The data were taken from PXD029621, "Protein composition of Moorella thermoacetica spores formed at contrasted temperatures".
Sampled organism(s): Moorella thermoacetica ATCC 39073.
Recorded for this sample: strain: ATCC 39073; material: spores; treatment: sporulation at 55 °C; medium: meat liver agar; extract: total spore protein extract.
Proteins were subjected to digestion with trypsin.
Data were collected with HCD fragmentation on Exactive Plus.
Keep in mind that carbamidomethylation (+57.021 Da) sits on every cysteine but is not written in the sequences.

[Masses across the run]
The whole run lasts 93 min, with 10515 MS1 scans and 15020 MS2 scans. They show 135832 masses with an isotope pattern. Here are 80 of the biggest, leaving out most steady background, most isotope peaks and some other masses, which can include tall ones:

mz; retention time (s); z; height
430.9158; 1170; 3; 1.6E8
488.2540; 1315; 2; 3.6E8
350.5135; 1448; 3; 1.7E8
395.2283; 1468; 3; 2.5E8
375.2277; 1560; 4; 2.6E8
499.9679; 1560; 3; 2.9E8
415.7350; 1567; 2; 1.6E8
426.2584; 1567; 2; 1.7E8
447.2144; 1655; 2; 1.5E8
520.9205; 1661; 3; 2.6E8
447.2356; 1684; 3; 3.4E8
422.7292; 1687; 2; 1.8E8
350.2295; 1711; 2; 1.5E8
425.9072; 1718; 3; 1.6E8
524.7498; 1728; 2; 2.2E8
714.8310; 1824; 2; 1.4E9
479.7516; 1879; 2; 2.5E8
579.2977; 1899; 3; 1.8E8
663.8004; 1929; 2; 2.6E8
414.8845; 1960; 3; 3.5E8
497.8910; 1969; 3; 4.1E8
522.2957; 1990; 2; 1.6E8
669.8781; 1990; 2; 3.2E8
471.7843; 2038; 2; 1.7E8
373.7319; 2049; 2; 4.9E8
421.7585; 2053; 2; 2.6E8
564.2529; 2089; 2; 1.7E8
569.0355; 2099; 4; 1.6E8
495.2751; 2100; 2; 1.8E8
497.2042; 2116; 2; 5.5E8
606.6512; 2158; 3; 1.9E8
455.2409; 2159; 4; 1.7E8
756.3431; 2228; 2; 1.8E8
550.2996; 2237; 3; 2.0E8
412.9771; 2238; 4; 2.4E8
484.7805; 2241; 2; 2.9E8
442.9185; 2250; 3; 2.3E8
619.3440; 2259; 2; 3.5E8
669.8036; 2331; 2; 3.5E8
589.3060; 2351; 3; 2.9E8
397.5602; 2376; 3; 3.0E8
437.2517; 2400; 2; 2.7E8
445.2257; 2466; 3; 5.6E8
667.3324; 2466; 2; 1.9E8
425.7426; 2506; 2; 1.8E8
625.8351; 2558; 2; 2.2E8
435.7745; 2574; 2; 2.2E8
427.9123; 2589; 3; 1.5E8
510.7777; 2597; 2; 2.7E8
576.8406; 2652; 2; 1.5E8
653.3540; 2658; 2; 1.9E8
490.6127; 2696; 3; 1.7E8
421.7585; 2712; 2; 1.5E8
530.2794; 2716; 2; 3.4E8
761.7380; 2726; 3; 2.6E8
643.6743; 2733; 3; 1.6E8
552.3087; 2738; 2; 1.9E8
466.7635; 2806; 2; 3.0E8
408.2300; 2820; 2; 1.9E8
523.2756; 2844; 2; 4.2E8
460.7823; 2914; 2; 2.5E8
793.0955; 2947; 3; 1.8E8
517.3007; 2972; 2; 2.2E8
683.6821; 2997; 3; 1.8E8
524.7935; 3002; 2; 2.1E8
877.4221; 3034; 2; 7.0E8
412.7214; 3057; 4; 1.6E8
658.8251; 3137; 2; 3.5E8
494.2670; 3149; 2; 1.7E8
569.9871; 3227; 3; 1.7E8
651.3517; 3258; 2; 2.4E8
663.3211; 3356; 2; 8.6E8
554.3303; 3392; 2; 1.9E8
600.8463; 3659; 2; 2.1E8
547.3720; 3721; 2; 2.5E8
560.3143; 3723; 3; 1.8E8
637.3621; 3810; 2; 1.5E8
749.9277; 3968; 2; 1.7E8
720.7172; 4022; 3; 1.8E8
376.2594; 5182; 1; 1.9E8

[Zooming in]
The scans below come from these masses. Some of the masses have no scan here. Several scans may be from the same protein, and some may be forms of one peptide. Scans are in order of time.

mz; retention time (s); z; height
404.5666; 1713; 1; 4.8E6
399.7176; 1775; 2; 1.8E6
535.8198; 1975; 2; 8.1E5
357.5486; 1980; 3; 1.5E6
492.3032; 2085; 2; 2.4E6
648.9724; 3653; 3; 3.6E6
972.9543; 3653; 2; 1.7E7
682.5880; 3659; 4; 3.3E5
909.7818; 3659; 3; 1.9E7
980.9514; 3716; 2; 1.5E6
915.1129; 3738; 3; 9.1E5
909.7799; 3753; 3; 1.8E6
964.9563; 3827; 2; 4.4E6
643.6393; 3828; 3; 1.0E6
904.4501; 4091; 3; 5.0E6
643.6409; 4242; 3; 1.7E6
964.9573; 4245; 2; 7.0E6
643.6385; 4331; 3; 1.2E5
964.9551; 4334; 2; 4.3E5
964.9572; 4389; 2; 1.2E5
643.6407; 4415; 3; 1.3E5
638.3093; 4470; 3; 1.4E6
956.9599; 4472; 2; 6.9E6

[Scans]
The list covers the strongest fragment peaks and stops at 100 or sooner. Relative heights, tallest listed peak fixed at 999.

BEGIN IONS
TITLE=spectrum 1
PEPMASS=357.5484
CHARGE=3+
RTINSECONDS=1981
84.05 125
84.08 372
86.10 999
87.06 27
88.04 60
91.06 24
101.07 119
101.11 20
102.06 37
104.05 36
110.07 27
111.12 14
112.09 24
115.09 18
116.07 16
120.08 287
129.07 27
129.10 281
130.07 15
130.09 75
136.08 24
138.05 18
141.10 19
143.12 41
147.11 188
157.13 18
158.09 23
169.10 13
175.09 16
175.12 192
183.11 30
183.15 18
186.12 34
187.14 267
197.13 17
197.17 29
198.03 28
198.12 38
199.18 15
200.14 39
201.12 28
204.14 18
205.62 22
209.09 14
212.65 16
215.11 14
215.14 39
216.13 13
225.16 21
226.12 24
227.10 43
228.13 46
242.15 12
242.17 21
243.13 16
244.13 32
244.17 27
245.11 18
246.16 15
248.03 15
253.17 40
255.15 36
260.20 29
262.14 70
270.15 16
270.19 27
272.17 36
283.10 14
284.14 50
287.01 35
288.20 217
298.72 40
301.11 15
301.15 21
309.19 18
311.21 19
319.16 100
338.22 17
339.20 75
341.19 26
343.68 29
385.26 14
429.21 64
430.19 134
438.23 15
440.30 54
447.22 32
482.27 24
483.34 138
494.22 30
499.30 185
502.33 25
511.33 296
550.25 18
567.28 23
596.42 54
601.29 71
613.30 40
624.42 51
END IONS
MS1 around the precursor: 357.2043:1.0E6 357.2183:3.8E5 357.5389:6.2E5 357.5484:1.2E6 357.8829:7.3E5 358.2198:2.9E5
Peptide: IRLGALQGDK, confident
Peaks accounted for:
84.05  immonium Q-NH3
84.08  immonium K-NH3
86.10  immonium L/I
88.04  immonium D
101.07  immonium Q
101.11  immonium K
112.09  immonium R-NH3
129.10  y(1)-H2O
130.09  y(1)-NH3
147.11  y(1)
215.11  y(4)-H2O 2+
242.15  int. LGA
244.13  y(2)-H2O
245.11  y(2)-NH3
253.17  b(2)-NH3
262.14  y(2)
270.19  b(2)
301.11  int. QGD
301.15  y(3)-H2O
319.16  y(3)
429.21  y(4)-H2O
430.19  y(4)-NH3
440.30  b(4)
447.22  y(4)
483.34  a(5)
511.33  b(5)
596.42  a(6)
624.42  b(6)

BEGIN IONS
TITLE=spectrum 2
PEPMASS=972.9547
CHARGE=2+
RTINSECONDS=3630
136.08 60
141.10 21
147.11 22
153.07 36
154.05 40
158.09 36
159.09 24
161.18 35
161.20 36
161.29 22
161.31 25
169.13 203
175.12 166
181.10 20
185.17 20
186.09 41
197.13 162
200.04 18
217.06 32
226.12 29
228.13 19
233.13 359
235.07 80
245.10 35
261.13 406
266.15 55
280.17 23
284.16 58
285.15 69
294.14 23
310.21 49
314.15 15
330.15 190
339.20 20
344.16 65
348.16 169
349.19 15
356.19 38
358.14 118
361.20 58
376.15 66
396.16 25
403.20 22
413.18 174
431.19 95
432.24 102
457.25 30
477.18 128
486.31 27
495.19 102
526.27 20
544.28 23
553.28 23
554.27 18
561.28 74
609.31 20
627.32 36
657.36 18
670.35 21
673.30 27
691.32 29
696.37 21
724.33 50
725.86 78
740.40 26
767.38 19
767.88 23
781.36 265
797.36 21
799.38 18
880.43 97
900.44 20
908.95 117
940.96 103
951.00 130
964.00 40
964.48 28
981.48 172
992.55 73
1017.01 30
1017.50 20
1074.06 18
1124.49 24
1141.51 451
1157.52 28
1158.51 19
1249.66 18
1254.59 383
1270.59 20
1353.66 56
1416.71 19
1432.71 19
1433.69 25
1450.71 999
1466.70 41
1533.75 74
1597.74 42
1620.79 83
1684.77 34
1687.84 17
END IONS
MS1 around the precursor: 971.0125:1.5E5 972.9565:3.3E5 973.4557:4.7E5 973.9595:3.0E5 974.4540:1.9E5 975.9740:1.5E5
Peptide: M(ox)LSM(ox)PVICTVGYEAWR, confident
Peaks accounted for:
136.08  immonium Y
158.09  y(1)-NH3
159.09  immonium W
175.12  y(1)
197.13  b(2)-CH4SO
217.06  int. SM(ox)-H2O
233.13  a(2)
235.07  int. SM(ox)
245.10  int. M(ox)P
261.13  b(2)
284.16  b(3)-CH4SO
310.21  int. PVI
330.15  b(3)-H2O
344.16  int. M(ox)PV
348.16  b(3)
361.20  y(2)
431.19  b(4)-CH4SO
432.24  y(3)
457.25  int. M(ox)PVI
477.18  b(4)-H2O
495.19  b(4)
561.28  y(4)
627.32  b(6)-CH4SO
670.35  int. PVICTV
673.30  b(6)-H2O
691.32  b(6)
724.33  y(5)
725.86  y(12) 2+
740.40  b(7)-CH4SO
767.38  y(13)-CH4SO 2+
767.88  y(13)-CH4SO 2+ isotope
781.36  y(6)
799.38  y(13) 2+
880.43  y(7)
940.96  precursor-CH4SO 2+
981.48  y(8)
1124.49  y(9)-NH3
1141.51  y(9)
1254.59  y(10)
1353.66  y(11)
1432.71  y(12)-H2O
1433.69  y(12)-NH3
1450.71  y(12)
1533.75  y(13)-CH4SO
1597.74  y(13)
1620.79  y(14)-CH4SO
1684.77  y(14)

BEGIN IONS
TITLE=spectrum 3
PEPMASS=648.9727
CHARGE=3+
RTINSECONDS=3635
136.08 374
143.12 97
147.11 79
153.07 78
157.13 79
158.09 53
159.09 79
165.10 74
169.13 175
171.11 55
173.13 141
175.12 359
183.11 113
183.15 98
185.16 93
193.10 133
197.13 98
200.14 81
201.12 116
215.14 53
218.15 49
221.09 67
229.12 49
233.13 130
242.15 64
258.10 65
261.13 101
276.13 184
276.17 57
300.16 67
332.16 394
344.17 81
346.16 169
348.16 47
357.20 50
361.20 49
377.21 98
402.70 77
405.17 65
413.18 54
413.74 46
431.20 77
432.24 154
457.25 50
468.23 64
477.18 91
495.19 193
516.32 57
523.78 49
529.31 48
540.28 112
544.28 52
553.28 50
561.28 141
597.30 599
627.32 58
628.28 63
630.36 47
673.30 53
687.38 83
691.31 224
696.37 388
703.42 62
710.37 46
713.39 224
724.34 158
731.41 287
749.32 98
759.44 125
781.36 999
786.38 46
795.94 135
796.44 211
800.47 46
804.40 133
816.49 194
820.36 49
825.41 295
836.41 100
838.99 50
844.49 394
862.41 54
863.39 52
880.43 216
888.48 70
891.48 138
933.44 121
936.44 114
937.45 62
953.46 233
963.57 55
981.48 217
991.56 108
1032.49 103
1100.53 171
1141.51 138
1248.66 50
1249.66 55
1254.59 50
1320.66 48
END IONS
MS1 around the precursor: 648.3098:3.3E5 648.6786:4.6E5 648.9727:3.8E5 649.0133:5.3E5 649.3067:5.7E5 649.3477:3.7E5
Same neutral mass as scan 2, at another charge and at about the same time. The peaks in common include scan 2's y(3), y(4), y(5), y(6), y(7), y(8), y(9) and y(10).
Peptide: M(ox)LSM(ox)PVICTVGYEAWR, confident
Peaks accounted for:
136.08  immonium Y
158.09  y(1)-NH3
159.09  immonium W
175.12  y(1)
197.13  b(2)-CH4SO
233.13  a(2)
261.13  b(2)
344.17  y(2)-NH3
348.16  b(3)
361.20  y(2)
431.20  b(4)-CH4SO
432.24  y(3)
457.25  int. M(ox)PVI
477.18  b(4)-H2O
495.19  b(4)
561.28  y(4)
627.32  b(6)-CH4SO
673.30  b(6)-H2O
691.31  b(6)
724.34  y(5)
781.36  y(6)
786.38  b(7)-H2O
804.40  b(7)
863.39  y(7)-NH3
880.43  y(7)
981.48  y(8)
1141.51  y(9)
1254.59  y(10)
Apparently also in the isolation window: TRGTITTIFQEVGYTTR, charge 3, m/z 648.68; its peaks: y(2) 276.17, y(3) 377.21, y(4) 540.28, y(5) 597.30, y(6) 696.37, b(7) 731.41, y(7) 825.41, b(8) 844.49, y(8) 953.46, b(9) 991.56, y(9) 1100.53, b(11) 1248.66

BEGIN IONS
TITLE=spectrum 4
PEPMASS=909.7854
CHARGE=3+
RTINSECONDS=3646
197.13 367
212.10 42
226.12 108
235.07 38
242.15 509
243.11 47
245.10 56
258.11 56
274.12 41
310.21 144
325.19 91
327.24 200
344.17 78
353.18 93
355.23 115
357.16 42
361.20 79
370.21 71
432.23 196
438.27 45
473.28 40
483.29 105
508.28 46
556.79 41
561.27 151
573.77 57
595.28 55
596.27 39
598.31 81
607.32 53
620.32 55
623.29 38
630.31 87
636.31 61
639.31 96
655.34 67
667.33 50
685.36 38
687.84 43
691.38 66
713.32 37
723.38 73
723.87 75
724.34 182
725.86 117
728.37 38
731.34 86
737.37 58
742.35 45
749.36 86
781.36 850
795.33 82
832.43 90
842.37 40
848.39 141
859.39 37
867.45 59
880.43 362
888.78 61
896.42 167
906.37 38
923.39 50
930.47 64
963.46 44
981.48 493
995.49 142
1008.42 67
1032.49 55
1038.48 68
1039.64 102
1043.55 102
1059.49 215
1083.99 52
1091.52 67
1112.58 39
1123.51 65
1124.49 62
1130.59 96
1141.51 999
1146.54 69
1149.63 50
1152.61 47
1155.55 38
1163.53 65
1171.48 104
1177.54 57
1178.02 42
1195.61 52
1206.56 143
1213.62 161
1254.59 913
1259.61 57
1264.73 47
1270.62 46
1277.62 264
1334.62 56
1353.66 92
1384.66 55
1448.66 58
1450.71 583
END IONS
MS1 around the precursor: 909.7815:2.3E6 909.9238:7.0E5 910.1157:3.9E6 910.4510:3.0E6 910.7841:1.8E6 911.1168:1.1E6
Compared with scan 3, this peptide measures about 782.44 Da heavier. Shared peaks include scan 3's y(3), y(4), y(5), y(6), y(7), y(8), y(9) and y(10). Moved by the same mass: scan 3's b(2) to 1043.55 (b(10) here), b(3) to 1130.59 (b(11) here), b(4) to 1277.62 (b(12) here).
Peptide: LGALQGDKM(ox)LSM(ox)PVICTVGYEAWR, confident
Peaks accounted for:
197.13  int. PV
235.07  int. SM(ox)
242.15  b(3)
245.10  int. M(ox)P
274.12  int. IC
310.21  int. PVI
327.24  a(4)
344.17  int. M(ox)PV
355.23  b(4)
361.20  y(2)
370.21  int. GALQ
432.23  y(3)
483.29  b(5)
556.79  b(11)-H2O 2+
561.27  y(4)
630.31  b(12)-H2O 2+
639.31  b(12) 2+
655.34  b(7)
687.84  b(13) 2+
724.34  y(5)
725.86  y(12) 2+
728.37  b(14)-H2O 2+
737.37  b(14) 2+
781.36  y(6)
880.43  y(7)
930.47  b(9)
963.46  y(8)-H2O
981.48  y(8)
1043.55  b(10)
1112.58  b(11)-H2O
1130.59  b(11)
1141.51  y(9)
1213.62  b(12)-CH4SO
1254.59  y(10)
1259.61  b(12)-H2O
1277.62  b(12)
1353.66  y(11)
1450.71  y(12)

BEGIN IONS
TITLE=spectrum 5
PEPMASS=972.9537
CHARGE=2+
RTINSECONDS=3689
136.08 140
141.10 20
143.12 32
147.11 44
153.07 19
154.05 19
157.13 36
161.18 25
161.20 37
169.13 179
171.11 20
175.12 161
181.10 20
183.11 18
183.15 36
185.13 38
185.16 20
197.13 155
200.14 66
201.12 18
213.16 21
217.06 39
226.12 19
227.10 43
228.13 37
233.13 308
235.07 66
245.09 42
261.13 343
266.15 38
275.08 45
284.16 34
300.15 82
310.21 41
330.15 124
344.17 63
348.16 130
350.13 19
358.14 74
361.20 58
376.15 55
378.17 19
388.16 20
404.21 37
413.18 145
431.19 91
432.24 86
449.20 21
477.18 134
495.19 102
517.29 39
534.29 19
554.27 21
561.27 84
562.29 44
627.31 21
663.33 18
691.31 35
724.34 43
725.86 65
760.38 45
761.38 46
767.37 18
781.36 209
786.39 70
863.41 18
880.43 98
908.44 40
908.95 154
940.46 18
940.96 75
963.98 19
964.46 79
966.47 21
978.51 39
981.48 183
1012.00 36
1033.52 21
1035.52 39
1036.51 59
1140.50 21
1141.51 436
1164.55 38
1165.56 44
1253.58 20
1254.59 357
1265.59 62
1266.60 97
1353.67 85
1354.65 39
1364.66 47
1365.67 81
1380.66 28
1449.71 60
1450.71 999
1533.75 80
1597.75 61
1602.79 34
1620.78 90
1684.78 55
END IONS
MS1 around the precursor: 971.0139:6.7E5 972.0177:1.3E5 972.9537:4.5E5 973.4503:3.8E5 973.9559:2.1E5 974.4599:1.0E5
The same precursor as scan 2. Recurring here: scan 2's y(8), y(9), y(10), y(11), y(12), y(12) 2+, y(13) and y(14).
Peptide: M(ox)LSM(ox)PVICTVGYEAWR, confident
Peaks accounted for:
136.08  immonium Y
175.12  y(1)
183.11  int. LS-H2O
185.16  int. VI-CO
197.13  b(2)-CH4SO
201.12  int. LS
213.16  int. VI
217.06  int. SM(ox)-H2O
233.13  a(2)
235.07  int. SM(ox)
245.09  int. M(ox)P
261.13  b(2)
284.16  b(3)-CH4SO
310.21  int. PVI
330.15  b(3)-H2O
344.17  int. M(ox)PV
348.16  b(3)
350.13  int. GYE
361.20  y(2)
431.19  b(4)-CH4SO
432.24  y(3)
449.20  int. VGYE
477.18  b(4)-H2O
495.19  b(4)
561.27  y(4)
627.31  b(6)-CH4SO
691.31  b(6)
724.34  y(5)
725.86  y(12) 2+
781.36  y(6)
786.39  b(7)-H2O
863.41  y(7)-NH3
880.43  y(7)
940.96  precursor-CH4SO 2+
981.48  y(8)
1141.51  y(9)
1164.55  b(10)
1165.56  b(10) isotope
1254.59  y(10)
1353.67  y(11)
1450.71  y(12)
1533.75  y(13)-CH4SO
1597.75  y(13)
1620.78  y(14)-CH4SO
1684.78  y(14)

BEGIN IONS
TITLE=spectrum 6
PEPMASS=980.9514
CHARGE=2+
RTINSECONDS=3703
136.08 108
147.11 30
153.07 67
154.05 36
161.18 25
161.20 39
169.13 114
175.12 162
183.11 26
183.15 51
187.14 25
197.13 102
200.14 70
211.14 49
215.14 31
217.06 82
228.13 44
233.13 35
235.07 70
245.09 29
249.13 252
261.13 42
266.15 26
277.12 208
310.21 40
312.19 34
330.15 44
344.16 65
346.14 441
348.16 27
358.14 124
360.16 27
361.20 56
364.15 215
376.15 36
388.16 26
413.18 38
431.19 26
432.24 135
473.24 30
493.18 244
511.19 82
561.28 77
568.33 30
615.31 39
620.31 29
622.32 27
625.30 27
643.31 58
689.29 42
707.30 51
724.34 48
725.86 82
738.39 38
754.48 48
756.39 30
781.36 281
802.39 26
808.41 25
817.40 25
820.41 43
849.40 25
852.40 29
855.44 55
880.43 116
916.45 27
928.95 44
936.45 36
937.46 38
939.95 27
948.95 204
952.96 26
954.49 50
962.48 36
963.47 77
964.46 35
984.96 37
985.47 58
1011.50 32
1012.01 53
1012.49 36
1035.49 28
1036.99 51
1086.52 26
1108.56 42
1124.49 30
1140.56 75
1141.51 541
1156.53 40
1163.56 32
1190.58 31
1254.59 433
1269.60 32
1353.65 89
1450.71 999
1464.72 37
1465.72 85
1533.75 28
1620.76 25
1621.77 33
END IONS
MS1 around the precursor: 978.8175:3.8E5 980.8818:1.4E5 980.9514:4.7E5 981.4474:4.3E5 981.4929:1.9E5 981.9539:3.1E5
Against scan 3, this peptide measures about 15.99 Da heavier. Recurring here: scan 3's y(2), y(3), y(4), y(5), y(6), y(7), y(9) and y(10). Moved by the same mass: that scan's b(2) to 277.12, b(3) to 364.15, b(4) to 511.19, b(6) to 707.30.
Peptide: M(diox)LSM(ox)PVICTVGYEAWR, probable
Peaks accounted for:
136.08  immonium Y
169.13  int. PV-CO
175.12  y(1)
197.13  int. PV
217.06  int. SM(ox)-H2O
235.07  int. SM(ox)
245.09  int. M(ox)P
249.13  a(2)
277.12  b(2)
310.21  int. PVI
330.15  int. LSM(ox)-H2O
344.16  int. M(ox)PV
346.14  b(3)-H2O
348.16  int. LSM(ox)
361.20  y(2)
364.15  b(3)
431.19  int. SM(ox)PV
432.24  y(3)
493.18  b(4)-H2O
511.19  b(4)
561.28  y(4)
643.31  b(6)-CH4SO
707.30  b(6)
724.34  y(5)
725.86  y(12) 2+
756.39  b(7)-CH4SO
781.36  y(6)
802.39  b(7)-H2O
880.43  y(7)
948.95  precursor-CH4SO 2+
963.47  y(8)-H2O
1141.51  y(9)
1254.59  y(10)
1353.65  y(11)
1450.71  y(12)
1533.75  y(13)-CH4SO

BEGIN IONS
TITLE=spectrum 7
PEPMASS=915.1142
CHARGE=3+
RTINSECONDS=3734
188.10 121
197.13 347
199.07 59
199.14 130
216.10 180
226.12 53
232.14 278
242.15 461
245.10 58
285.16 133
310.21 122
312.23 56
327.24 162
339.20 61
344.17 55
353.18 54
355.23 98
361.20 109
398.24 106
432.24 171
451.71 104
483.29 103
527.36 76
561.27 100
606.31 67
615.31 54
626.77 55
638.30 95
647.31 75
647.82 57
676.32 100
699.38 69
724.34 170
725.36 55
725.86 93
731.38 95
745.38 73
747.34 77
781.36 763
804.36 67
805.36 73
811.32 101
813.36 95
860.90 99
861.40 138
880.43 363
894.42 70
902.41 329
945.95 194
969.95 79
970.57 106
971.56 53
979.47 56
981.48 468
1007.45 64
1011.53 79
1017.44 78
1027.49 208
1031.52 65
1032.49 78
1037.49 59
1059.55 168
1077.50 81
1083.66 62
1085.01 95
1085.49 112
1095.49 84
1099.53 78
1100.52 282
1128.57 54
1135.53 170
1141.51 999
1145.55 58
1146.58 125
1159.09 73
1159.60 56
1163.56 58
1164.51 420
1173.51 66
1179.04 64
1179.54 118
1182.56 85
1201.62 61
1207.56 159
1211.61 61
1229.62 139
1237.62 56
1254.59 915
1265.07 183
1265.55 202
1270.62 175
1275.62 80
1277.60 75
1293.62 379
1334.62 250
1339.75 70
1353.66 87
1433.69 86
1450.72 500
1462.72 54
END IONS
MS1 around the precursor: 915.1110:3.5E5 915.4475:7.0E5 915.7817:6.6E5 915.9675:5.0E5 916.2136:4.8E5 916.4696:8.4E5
Relative to scan 4, the neutral mass is about 15.99 Da heavier. Recurring here: that scan's y(6), y(7), y(8), y(9), y(10), y(11), y(12) and y(12) 2+. Shifted by that mass, divided by the ion's charge: that scan's b(10) to 1059.55, b(11) to 1146.58, b(12) to 1293.62, b(12) 2+ to 647.31, b(14) 2+ to 745.38.
Peptide: LGALQGDKM(diox)LSM(ox)PVICTVGYEAWR, probable
Peaks accounted for:
197.13  int. PV
242.15  b(3)
245.10  int. M(ox)P
310.21  int. PVI
327.24  a(4)
344.17  y(2)-NH3
355.23  b(4)
361.20  y(2)
432.24  y(3)
483.29  b(5)
561.27  y(4)
647.31  b(12) 2+
724.34  y(5)
725.86  y(12) 2+
745.38  b(14) 2+
781.36  y(6)
880.43  y(7)
981.48  y(8)
1059.55  b(10)
1128.57  b(11)-H2O
1141.51  y(9)
1146.58  b(11)
1229.62  b(12)-CH4SO
1254.59  y(10)
1275.62  b(12)-H2O
1293.62  b(12)
1353.66  y(11)
1433.69  y(12)-NH3
1450.72  y(12)

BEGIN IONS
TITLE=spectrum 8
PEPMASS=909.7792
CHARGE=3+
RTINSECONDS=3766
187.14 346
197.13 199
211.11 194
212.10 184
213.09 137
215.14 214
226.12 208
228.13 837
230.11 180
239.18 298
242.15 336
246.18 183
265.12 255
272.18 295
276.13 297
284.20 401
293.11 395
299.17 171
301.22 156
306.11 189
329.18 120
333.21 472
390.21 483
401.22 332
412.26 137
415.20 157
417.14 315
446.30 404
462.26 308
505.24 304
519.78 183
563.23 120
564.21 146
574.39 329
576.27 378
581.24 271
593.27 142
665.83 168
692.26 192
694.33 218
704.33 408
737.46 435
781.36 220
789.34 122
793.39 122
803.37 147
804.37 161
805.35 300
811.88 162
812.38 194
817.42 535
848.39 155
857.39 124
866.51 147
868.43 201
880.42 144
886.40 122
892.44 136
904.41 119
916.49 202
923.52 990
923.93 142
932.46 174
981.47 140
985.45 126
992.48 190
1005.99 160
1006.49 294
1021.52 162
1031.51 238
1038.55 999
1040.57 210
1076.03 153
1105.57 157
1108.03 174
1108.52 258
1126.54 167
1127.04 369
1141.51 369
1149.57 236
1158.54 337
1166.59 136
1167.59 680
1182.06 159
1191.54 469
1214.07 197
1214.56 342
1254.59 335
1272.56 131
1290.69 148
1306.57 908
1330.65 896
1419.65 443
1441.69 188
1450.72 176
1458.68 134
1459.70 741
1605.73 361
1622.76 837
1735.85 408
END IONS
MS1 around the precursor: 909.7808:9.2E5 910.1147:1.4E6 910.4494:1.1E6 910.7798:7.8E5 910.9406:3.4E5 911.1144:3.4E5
Same precursor as scan 4, but 2 min later. Recurring here: that scan's b(3), y(6), y(7), y(8), y(9), y(10) and y(12).
Peptide: LGALQGDKM(ox)LSM(ox)PVICTVGYEAWR, probable
Peaks accounted for:
242.15  b(3)
781.36  y(6)
880.42  y(7)
981.47  y(8)
1141.51  y(9)
1254.59  y(10)
1450.72  y(12)
Apparently also in the isolation window: LAVQTGM(ox)FQLYEYENGEYKLSVK, charge 3, m/z 909.45; its peaks: y(2) 246.18, b(3) 284.20, y(3) 333.21, b(4) 412.26, y(4) 446.30, y(5) 574.39, y(6) 737.46, y(8) 923.52, b(9) 992.48, b(10) 1105.57

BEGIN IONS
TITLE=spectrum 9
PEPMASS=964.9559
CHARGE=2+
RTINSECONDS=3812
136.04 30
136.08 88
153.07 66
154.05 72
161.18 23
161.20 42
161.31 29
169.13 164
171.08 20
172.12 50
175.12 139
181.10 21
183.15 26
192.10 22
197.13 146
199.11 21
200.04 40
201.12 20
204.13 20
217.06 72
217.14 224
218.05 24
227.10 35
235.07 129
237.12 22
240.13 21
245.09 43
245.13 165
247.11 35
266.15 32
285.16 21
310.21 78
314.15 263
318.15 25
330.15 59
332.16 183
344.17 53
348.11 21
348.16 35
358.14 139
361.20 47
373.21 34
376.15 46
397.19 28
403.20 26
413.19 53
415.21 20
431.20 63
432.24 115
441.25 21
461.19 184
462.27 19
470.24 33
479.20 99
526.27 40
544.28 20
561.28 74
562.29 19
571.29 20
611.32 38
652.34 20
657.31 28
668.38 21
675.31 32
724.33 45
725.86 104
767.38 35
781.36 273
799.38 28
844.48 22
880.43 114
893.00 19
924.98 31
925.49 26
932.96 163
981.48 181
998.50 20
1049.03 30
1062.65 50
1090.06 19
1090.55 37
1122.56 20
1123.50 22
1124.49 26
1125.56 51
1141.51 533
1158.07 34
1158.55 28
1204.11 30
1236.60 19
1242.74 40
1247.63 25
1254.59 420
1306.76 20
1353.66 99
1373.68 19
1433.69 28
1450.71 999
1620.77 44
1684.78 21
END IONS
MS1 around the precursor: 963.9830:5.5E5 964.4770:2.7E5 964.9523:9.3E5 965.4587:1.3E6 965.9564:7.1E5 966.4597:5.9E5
Against scan 5, the neutral mass is about 16.00 Da lighter. Recurring here: scan 5's y(7), y(8), y(9), y(10), y(11), y(12), y(12) 2+ and y(14). Shifted by that mass: scan 5's b(2) to 245.13, b(3) to 332.16, b(4) to 479.20, b(6) to 675.31.
Peptide: MLSM(ox)PVICTVGYEAWR, confident
Peaks accounted for:
136.08  immonium Y
169.13  int. PV-CO
175.12  y(1)
197.13  int. PV
201.12  int. LS
217.06  int. SM(ox)-H2O
217.14  a(2)
235.07  int. SM(ox)
245.09  int. M(ox)P
245.13  b(2)
310.21  int. PVI
314.15  b(3)-H2O
330.15  int. LSM(ox)-H2O
332.16  b(3)
344.17  int. M(ox)PV
348.16  int. LSM(ox)
361.20  y(2)
415.21  y(3)-NH3
431.20  int. SM(ox)PV
432.24  y(3)
461.19  b(4)-H2O
470.24  int. PVIC
479.20  b(4)
561.28  y(4)
571.29  int. PVICT
611.32  b(6)-CH4SO
657.31  b(6)-H2O
675.31  b(6)
725.86  y(12) 2+
781.36  y(6)
799.38  y(13) 2+
880.43  y(7)
932.96  precursor-CH4SO 2+
981.48  y(8)
1123.50  y(9)-H2O
1124.49  y(9)-NH3
1141.51  y(9)
1254.59  y(10)
1353.66  y(11)
1433.69  y(12)-NH3
1450.71  y(12)
1620.77  y(14)-CH4SO
1684.78  y(14)

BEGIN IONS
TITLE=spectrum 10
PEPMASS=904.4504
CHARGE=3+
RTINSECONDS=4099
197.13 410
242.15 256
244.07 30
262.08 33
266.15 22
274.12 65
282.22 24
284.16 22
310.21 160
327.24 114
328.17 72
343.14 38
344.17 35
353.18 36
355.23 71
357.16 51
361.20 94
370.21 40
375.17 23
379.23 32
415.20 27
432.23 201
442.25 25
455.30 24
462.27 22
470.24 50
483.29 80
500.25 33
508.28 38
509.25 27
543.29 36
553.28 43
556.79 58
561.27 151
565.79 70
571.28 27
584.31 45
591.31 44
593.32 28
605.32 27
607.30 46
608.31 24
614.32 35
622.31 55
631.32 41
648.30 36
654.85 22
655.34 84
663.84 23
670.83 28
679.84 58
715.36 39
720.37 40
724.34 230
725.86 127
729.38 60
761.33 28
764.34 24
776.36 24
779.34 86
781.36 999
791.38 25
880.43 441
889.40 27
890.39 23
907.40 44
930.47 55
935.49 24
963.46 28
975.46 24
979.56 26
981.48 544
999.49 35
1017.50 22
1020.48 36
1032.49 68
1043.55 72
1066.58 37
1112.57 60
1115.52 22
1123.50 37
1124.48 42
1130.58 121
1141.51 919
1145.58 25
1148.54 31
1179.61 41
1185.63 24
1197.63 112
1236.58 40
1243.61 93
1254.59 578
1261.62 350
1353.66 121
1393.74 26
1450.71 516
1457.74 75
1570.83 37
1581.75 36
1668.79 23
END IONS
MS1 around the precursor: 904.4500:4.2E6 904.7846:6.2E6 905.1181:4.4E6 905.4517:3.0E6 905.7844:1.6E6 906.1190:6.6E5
Compared with scan 8, this peptide measures about 15.99 Da lighter. Recurring here: that scan's b(3), y(6), y(7), y(8), y(9), y(10) and y(12).
Peptide: LGALQGDKM(ox)LSMPVICTVGYEAWR, confident
Peaks accounted for:
197.13  int. PV
242.15  b(3)
244.07  int. CT-H2O
262.08  int. CT
274.12  int. IC
310.21  int. PVI
327.24  a(4)
328.17  int. MPV
344.17  y(2)-NH3
355.23  b(4)
357.16  int. ICT-H2O
361.20  y(2)
370.21  int. GALQ
375.17  int. ICT
415.20  y(3)-NH3
432.23  y(3)
455.30  a(5)
470.24  int. PVIC
483.29  b(5)
556.79  b(11)-H2O 2+
561.27  y(4)
565.79  b(11) 2+
622.31  b(12)-H2O 2+
631.32  b(12) 2+
655.34  b(7)
670.83  b(13)-H2O 2+
679.84  b(13) 2+
720.37  b(14)-H2O 2+
724.34  y(5)
725.86  y(12) 2+
729.38  b(14) 2+
764.34  y(6)-NH3
781.36  y(6)
791.38  y(13) 2+
880.43  y(7)
930.47  b(9)
963.46  y(8)-H2O
981.48  y(8)
1020.48  y(17)-NH3 2+
1043.55  b(10)
1066.58  b(11)-CH4SO
1112.57  b(11)-H2O
1123.50  y(9)-H2O
1124.48  y(9)-NH3
1130.58  b(11)
1141.51  y(9)
1197.63  b(12)-CH4SO
1236.58  y(10)-H2O
1243.61  b(12)-H2O
1254.59  y(10)
1261.62  b(12)
1353.66  y(11)
1393.74  b(14)-CH4SO
1450.71  y(12)
1457.74  b(14)
1570.83  b(15)
1581.75  y(13)
1668.79  y(14)

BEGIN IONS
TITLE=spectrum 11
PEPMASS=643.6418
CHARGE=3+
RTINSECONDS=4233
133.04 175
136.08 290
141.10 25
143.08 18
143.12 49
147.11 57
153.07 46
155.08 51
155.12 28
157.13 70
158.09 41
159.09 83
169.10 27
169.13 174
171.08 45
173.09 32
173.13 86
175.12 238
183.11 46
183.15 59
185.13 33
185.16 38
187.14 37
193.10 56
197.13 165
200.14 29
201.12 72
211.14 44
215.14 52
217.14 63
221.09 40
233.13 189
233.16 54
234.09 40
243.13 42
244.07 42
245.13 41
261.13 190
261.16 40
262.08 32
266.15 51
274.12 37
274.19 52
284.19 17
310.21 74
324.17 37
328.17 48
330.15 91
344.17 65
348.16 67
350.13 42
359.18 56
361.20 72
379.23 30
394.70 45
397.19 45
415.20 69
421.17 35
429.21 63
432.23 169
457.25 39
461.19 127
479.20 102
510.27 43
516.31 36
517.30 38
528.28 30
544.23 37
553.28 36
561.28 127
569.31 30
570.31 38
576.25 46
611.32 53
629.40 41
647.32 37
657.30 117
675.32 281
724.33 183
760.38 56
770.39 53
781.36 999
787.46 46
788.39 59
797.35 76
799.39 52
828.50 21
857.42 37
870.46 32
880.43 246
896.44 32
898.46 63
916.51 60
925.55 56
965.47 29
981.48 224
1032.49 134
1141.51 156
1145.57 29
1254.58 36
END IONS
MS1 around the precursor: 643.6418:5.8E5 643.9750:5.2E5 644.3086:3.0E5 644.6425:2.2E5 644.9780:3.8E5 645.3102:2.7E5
Same neutral mass as scan 9, in a different charge state, but 7 min later. A modification may sit on another residue here, which would move the fragments between the two sites. Shared peaks include scan 9's y(2), y(3), y(4), y(6), y(7), y(8), y(9) and y(10).
Peptide: M(ox)LSMPVICTVGYEAWR, confident
Peaks accounted for:
133.04  immonium C(cam)
136.08  immonium Y
158.09  y(1)-NH3
159.09  immonium W
173.13  int. LS-CO
175.12  y(1)
183.11  int. LS-H2O
193.10  int. GY-CO
197.13  b(2)-CH4SO
201.12  int. LS
221.09  int. GY
233.13  a(2)
234.09  int. CT-CO
244.07  int. CT-H2O
261.13  b(2)
262.08  int. CT
274.12  int. IC
310.21  int. PVI
328.17  int. MPV
330.15  b(3)-H2O
344.17  y(2)-NH3
348.16  b(3)
350.13  int. GYE
361.20  y(2)
415.20  y(3)-NH3
429.21  int. LSMP
432.23  y(3)
461.19  b(4)-H2O
479.20  b(4)
561.28  y(4)
576.25  b(5)
611.32  b(6)-CH4SO
647.32  a(6)
657.30  b(6)-H2O
675.32  b(6)
724.33  y(5)
770.39  b(7)-H2O
781.36  y(6)
880.43  y(7)
981.48  y(8)
1141.51  y(9)
1254.58  y(10)

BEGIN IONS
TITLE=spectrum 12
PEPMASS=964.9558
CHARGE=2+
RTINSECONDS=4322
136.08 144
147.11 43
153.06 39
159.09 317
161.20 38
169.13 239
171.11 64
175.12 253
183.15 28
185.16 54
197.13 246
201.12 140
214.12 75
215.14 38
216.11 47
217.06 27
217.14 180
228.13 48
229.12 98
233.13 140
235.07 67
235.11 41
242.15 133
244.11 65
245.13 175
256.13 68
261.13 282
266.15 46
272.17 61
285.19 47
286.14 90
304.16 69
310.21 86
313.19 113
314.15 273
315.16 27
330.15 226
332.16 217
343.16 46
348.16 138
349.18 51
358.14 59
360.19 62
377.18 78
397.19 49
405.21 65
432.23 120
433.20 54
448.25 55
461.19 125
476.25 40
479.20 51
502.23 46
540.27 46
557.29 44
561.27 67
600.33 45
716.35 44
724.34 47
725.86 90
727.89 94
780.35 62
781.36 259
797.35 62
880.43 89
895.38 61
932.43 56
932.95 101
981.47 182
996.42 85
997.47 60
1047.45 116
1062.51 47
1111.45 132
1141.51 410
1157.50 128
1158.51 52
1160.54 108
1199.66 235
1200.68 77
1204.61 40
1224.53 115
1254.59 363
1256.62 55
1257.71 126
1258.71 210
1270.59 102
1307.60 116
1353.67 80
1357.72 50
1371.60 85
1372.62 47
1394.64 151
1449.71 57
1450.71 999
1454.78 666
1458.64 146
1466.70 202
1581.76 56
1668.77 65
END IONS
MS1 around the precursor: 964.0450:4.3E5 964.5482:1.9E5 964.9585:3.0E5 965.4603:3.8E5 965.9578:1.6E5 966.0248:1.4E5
The same precursor as scan 9, but 9 min later. A modification may sit on another residue here, which would move the fragments between the two sites. Recurring here: that scan's y(6), y(7), y(8), y(9), y(10), y(11), y(12) and y(12) 2+.
Peptide: M(ox)LSMPVICTVGYEAWR, probable
Peaks accounted for:
136.08  immonium Y
159.09  immonium W
175.12  y(1)
197.13  b(2)-CH4SO
233.13  a(2)
261.13  b(2)
310.21  int. PVI
314.15  int. LSM-H2O
330.15  b(3)-H2O
332.16  int. LSM
348.16  b(3)
432.23  y(3)
461.19  b(4)-H2O
479.20  b(4)
561.27  y(4)
724.34  y(5)
725.86  y(12) 2+
781.36  y(6)
880.43  y(7)
932.95  precursor-CH4SO 2+
981.47  y(8)
1141.51  y(9)
1254.59  y(10)
1353.67  y(11)
1450.71  y(12)
1581.76  y(13)
1668.77  y(14)
Apparently also in the isolation window: VAAAYPGTPSTEIIEALAR, charge 2, m/z 965.52; its peaks: b(2) 171.11, b(3) 242.15, b(4) 313.19, b(5) 476.25, y(11) 1199.66, y(13) 1357.72, y(14) 1454.78

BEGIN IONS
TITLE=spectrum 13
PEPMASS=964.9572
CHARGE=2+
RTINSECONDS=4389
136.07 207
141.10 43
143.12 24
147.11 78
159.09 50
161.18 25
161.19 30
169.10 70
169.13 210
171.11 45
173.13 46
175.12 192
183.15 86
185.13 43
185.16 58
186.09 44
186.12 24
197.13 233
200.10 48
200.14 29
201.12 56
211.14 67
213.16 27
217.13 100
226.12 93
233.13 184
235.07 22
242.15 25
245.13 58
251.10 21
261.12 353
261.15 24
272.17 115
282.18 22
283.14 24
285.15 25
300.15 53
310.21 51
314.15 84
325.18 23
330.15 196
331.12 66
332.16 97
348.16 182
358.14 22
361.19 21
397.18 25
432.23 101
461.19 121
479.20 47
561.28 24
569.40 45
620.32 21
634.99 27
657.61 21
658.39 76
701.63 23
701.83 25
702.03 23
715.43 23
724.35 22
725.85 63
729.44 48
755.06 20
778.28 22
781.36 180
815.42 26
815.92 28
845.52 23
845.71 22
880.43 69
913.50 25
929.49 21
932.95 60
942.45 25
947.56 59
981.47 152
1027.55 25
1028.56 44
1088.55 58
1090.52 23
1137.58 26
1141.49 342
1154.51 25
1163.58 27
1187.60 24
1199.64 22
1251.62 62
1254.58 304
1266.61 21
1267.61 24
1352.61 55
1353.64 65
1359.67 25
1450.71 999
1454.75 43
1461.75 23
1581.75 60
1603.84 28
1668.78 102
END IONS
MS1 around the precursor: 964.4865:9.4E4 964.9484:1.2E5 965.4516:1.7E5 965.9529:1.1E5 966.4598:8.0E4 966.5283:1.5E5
The same precursor as scan 9, but 10 min later. A modification may sit on another residue here, which would move the fragments between the two sites. Shared peaks include scan 9's y(6), y(7), y(8), y(9), y(10), y(11), y(12) and y(12) 2+.
Peptide: M(ox)LSMPVICTVGYEAWR, confident
Peaks accounted for:
136.07  immonium Y
159.09  immonium W
173.13  int. LS-CO
175.12  y(1)
185.16  int. VI-CO
197.13  b(2)-CH4SO
201.12  int. LS
213.16  int. VI
233.13  a(2)
261.12  b(2)
310.21  int. PVI
314.15  int. LSM-H2O
330.15  b(3)-H2O
332.16  int. LSM
348.16  b(3)
361.19  y(2)
432.23  y(3)
461.19  b(4)-H2O
479.20  b(4)
561.28  y(4)
724.35  y(5)
725.85  y(12) 2+
781.36  y(6)
880.43  y(7)
932.95  precursor-CH4SO 2+
981.47  y(8)
1141.49  y(9)
1254.58  y(10)
1353.64  y(11)
1450.71  y(12)
1581.75  y(13)
1668.78  y(14)

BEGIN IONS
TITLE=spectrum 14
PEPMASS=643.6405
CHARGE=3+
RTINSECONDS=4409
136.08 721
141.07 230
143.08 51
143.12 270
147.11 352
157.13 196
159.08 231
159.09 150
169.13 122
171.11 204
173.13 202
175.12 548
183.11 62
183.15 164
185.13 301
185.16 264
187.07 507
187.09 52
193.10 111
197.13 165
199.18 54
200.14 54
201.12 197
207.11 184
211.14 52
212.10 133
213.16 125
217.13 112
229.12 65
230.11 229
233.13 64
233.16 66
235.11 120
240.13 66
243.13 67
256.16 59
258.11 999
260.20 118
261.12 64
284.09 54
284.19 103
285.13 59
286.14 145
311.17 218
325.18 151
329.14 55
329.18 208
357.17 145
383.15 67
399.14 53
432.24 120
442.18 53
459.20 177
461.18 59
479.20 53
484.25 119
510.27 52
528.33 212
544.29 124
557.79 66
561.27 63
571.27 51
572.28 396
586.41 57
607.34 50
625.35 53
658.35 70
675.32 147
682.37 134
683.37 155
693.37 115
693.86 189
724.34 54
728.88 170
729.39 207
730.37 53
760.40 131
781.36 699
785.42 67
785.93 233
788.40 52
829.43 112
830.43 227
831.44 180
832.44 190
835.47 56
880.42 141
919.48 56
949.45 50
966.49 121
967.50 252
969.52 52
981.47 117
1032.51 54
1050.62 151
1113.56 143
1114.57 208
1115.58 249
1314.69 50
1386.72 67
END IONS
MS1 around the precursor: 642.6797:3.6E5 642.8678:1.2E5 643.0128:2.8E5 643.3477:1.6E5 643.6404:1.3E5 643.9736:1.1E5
The same neutral mass as scan 13, in a different charge state and at about the same time. Shared peaks include that scan's b(2), b(4), y(1), y(4), y(5), y(6), y(7) and y(8).
Peptide: M(ox)LSMPVICTVGYEAWR, probable; or MLSM(ox)PVICTVGYEAWR, unlikely
Fragments explained for the first candidate:
136.08  immonium Y
159.09  immonium W
175.12  y(1)
197.13  b(2)-CH4SO
233.13  a(2)
261.12  b(2)
461.18  b(4)-H2O
479.20  b(4)
561.27  y(4)
675.32  b(6)
724.34  y(5)
781.36  y(6)
788.40  b(7)
880.42  y(7)
981.47  y(8)
Apparently also in the isolation window: ADAVLAASIFHFGTYTIK, charge 3, m/z 642.34; its peaks: y(1) 147.11, b(2) 187.07, b(3) 258.11, y(2) 260.20, b(4) 357.17, y(5) 625.35, y(6) 682.37, y(8) 966.49, y(9) 1113.56

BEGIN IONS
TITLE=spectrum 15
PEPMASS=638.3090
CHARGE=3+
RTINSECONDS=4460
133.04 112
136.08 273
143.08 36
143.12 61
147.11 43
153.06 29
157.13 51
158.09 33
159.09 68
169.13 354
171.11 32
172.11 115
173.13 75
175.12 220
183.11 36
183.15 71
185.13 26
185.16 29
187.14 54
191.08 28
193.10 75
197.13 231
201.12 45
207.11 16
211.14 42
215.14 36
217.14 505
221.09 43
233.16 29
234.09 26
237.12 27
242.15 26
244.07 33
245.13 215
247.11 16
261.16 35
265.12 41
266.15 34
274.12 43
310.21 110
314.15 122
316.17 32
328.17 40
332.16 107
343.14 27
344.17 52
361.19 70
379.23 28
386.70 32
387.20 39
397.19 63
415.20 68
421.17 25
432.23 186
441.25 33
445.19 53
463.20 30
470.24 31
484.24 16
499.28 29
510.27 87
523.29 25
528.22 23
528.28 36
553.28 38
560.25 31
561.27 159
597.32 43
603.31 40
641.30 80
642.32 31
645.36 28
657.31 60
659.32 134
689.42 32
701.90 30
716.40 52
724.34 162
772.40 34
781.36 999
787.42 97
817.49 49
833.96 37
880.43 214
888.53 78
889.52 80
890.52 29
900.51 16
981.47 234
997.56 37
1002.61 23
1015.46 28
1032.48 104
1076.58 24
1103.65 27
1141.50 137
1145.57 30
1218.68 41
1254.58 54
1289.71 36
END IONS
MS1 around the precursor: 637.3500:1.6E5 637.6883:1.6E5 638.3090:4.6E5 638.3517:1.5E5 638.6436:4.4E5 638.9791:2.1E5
Relative to scan 12, this peptide measures about 15.99 Da lighter. Recurring here: that scan's y(3), y(4), y(5), y(6), y(7), y(8), y(9) and y(10). Shifted by that mass: scan 12's b(2) to 245.13, b(3) to 332.16, b(4) to 463.20.
Peptide: MLSMPVICTVGYEAWR, confident
Peaks accounted for:
133.04  immonium C(cam)
136.08  immonium Y
158.09  y(1)-NH3
159.09  immonium W
169.13  int. PV-CO
173.13  int. LS-CO
175.12  y(1)
183.11  int. LS-H2O
193.10  int. GY-CO
197.13  int. PV
201.12  int. LS
217.14  a(2)
221.09  int. GY
245.13  b(2)
274.12  int. IC
310.21  int. PVI
314.15  b(3)-H2O
328.17  int. MPV
332.16  b(3)
344.17  y(2)-NH3
361.19  y(2)
415.20  y(3)-NH3
421.17  int. GYEA
432.23  y(3)
441.25  int. MPVI
445.19  b(4)-H2O
463.20  b(4)
470.24  int. PVIC
560.25  b(5)
561.27  y(4)
659.32  b(6)
724.34  y(5)
772.40  b(7)
781.36  y(6)
880.43  y(7)
981.47  y(8)
1015.46  b(9)-H2O
1141.50  y(9)
1254.58  y(10)

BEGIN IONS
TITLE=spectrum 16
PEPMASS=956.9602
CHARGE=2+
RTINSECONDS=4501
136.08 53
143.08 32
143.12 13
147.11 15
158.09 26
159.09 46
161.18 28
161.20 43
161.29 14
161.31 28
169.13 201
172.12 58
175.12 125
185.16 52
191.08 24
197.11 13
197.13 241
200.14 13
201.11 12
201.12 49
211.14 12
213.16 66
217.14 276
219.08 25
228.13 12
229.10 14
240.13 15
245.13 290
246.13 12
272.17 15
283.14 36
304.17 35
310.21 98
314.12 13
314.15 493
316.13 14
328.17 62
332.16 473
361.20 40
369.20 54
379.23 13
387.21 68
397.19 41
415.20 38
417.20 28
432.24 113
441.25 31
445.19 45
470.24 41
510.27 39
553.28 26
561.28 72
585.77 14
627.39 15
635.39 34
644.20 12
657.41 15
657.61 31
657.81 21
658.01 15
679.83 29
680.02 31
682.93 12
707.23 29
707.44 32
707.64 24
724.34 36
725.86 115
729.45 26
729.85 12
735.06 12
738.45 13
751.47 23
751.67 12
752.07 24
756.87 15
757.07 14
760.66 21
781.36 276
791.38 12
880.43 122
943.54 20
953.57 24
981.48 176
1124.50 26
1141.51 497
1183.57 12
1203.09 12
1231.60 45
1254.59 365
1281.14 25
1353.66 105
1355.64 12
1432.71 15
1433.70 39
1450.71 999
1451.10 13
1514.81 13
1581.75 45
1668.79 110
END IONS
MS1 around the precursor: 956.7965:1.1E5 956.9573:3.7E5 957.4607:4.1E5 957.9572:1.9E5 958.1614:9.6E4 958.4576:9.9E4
Same neutral mass as scan 15, in a different charge state. The peaks in common include scan 15's y(3), y(4), y(5), y(6), y(7), y(8), y(9) and y(10).
Peptide: MLSMPVICTVGYEAWR, confident
Peaks accounted for:
136.08  immonium Y
158.09  y(1)-NH3
159.09  immonium W
169.13  int. PV-CO
175.12  y(1)
185.16  int. VI-CO
191.08  int. SM-CO
197.13  int. PV
201.11  int. MP-CO
201.12  int. LS
213.16  int. VI
217.14  a(2)
219.08  int. SM
229.10  int. MP
245.13  b(2)
304.17  a(3)
310.21  int. PVI
314.15  b(3)-H2O
316.13  int. SMP
328.17  int. MPV
332.16  b(3)
361.20  y(2)
415.20  int. SMPV
432.24  y(3)
441.25  int. MPVI
445.19  b(4)-H2O
470.24  int. PVIC
561.28  y(4)
724.34  y(5)
725.86  y(12) 2+
781.36  y(6)
791.38  y(13) 2+
880.43  y(7)
981.48  y(8)
1141.51  y(9)
1254.59  y(10)
1353.66  y(11)
1432.71  y(12)-H2O
1433.70  y(12)-NH3
1450.71  y(12)
1581.75  y(13)
1668.79  y(14)

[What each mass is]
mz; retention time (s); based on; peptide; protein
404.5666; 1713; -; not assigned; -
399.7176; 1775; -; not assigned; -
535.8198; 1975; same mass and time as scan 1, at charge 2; IRLGALQGDK; acsD
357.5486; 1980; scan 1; IRLGALQGDK; acsD
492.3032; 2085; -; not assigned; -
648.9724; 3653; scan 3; M(ox)LSM(ox)PVICTVGYEAWR; acsD
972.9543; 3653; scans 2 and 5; M(ox)LSM(ox)PVICTVGYEAWR; acsD
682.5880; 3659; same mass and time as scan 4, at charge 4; LGALQGDKM(ox)LSM(ox)PVICTVGYEAWR; acsD
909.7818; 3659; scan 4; LGALQGDKM(ox)LSM(ox)PVICTVGYEAWR; acsD
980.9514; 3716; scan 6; M(diox)LSM(ox)PVICTVGYEAWR; acsD
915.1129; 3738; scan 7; LGALQGDKM(diox)LSM(ox)PVICTVGYEAWR; acsD
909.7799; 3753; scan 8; LGALQGDKM(ox)LSM(ox)PVICTVGYEAWR; acsD
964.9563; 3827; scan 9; MLSM(ox)PVICTVGYEAWR; acsD
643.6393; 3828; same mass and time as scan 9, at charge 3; MLSM(ox)PVICTVGYEAWR; acsD
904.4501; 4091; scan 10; LGALQGDKM(ox)LSMPVICTVGYEAWR; acsD
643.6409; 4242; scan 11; M(ox)LSMPVICTVGYEAWR; acsD
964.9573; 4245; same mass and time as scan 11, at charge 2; M(ox)LSMPVICTVGYEAWR; acsD
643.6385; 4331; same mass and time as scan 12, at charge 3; M(ox)LSMPVICTVGYEAWR; acsD
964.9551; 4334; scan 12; M(ox)LSMPVICTVGYEAWR; acsD
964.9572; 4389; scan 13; M(ox)LSMPVICTVGYEAWR; acsD
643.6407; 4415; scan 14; M(ox)LSMPVICTVGYEAWR (site uncertain); acsD
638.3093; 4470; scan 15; MLSMPVICTVGYEAWR; acsD
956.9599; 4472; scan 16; MLSMPVICTVGYEAWR; acsD

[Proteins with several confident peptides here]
- Scans 1, 2, 3, 4, 5, 6, 7, 8, 9, 10, 11, 12, 13, 14, 15 and 16: 3 peptides of Corrinoid/iron-sulfur protein small subunit (acsD, Q07341). These scans cover residues 234-259 of its 323 residues.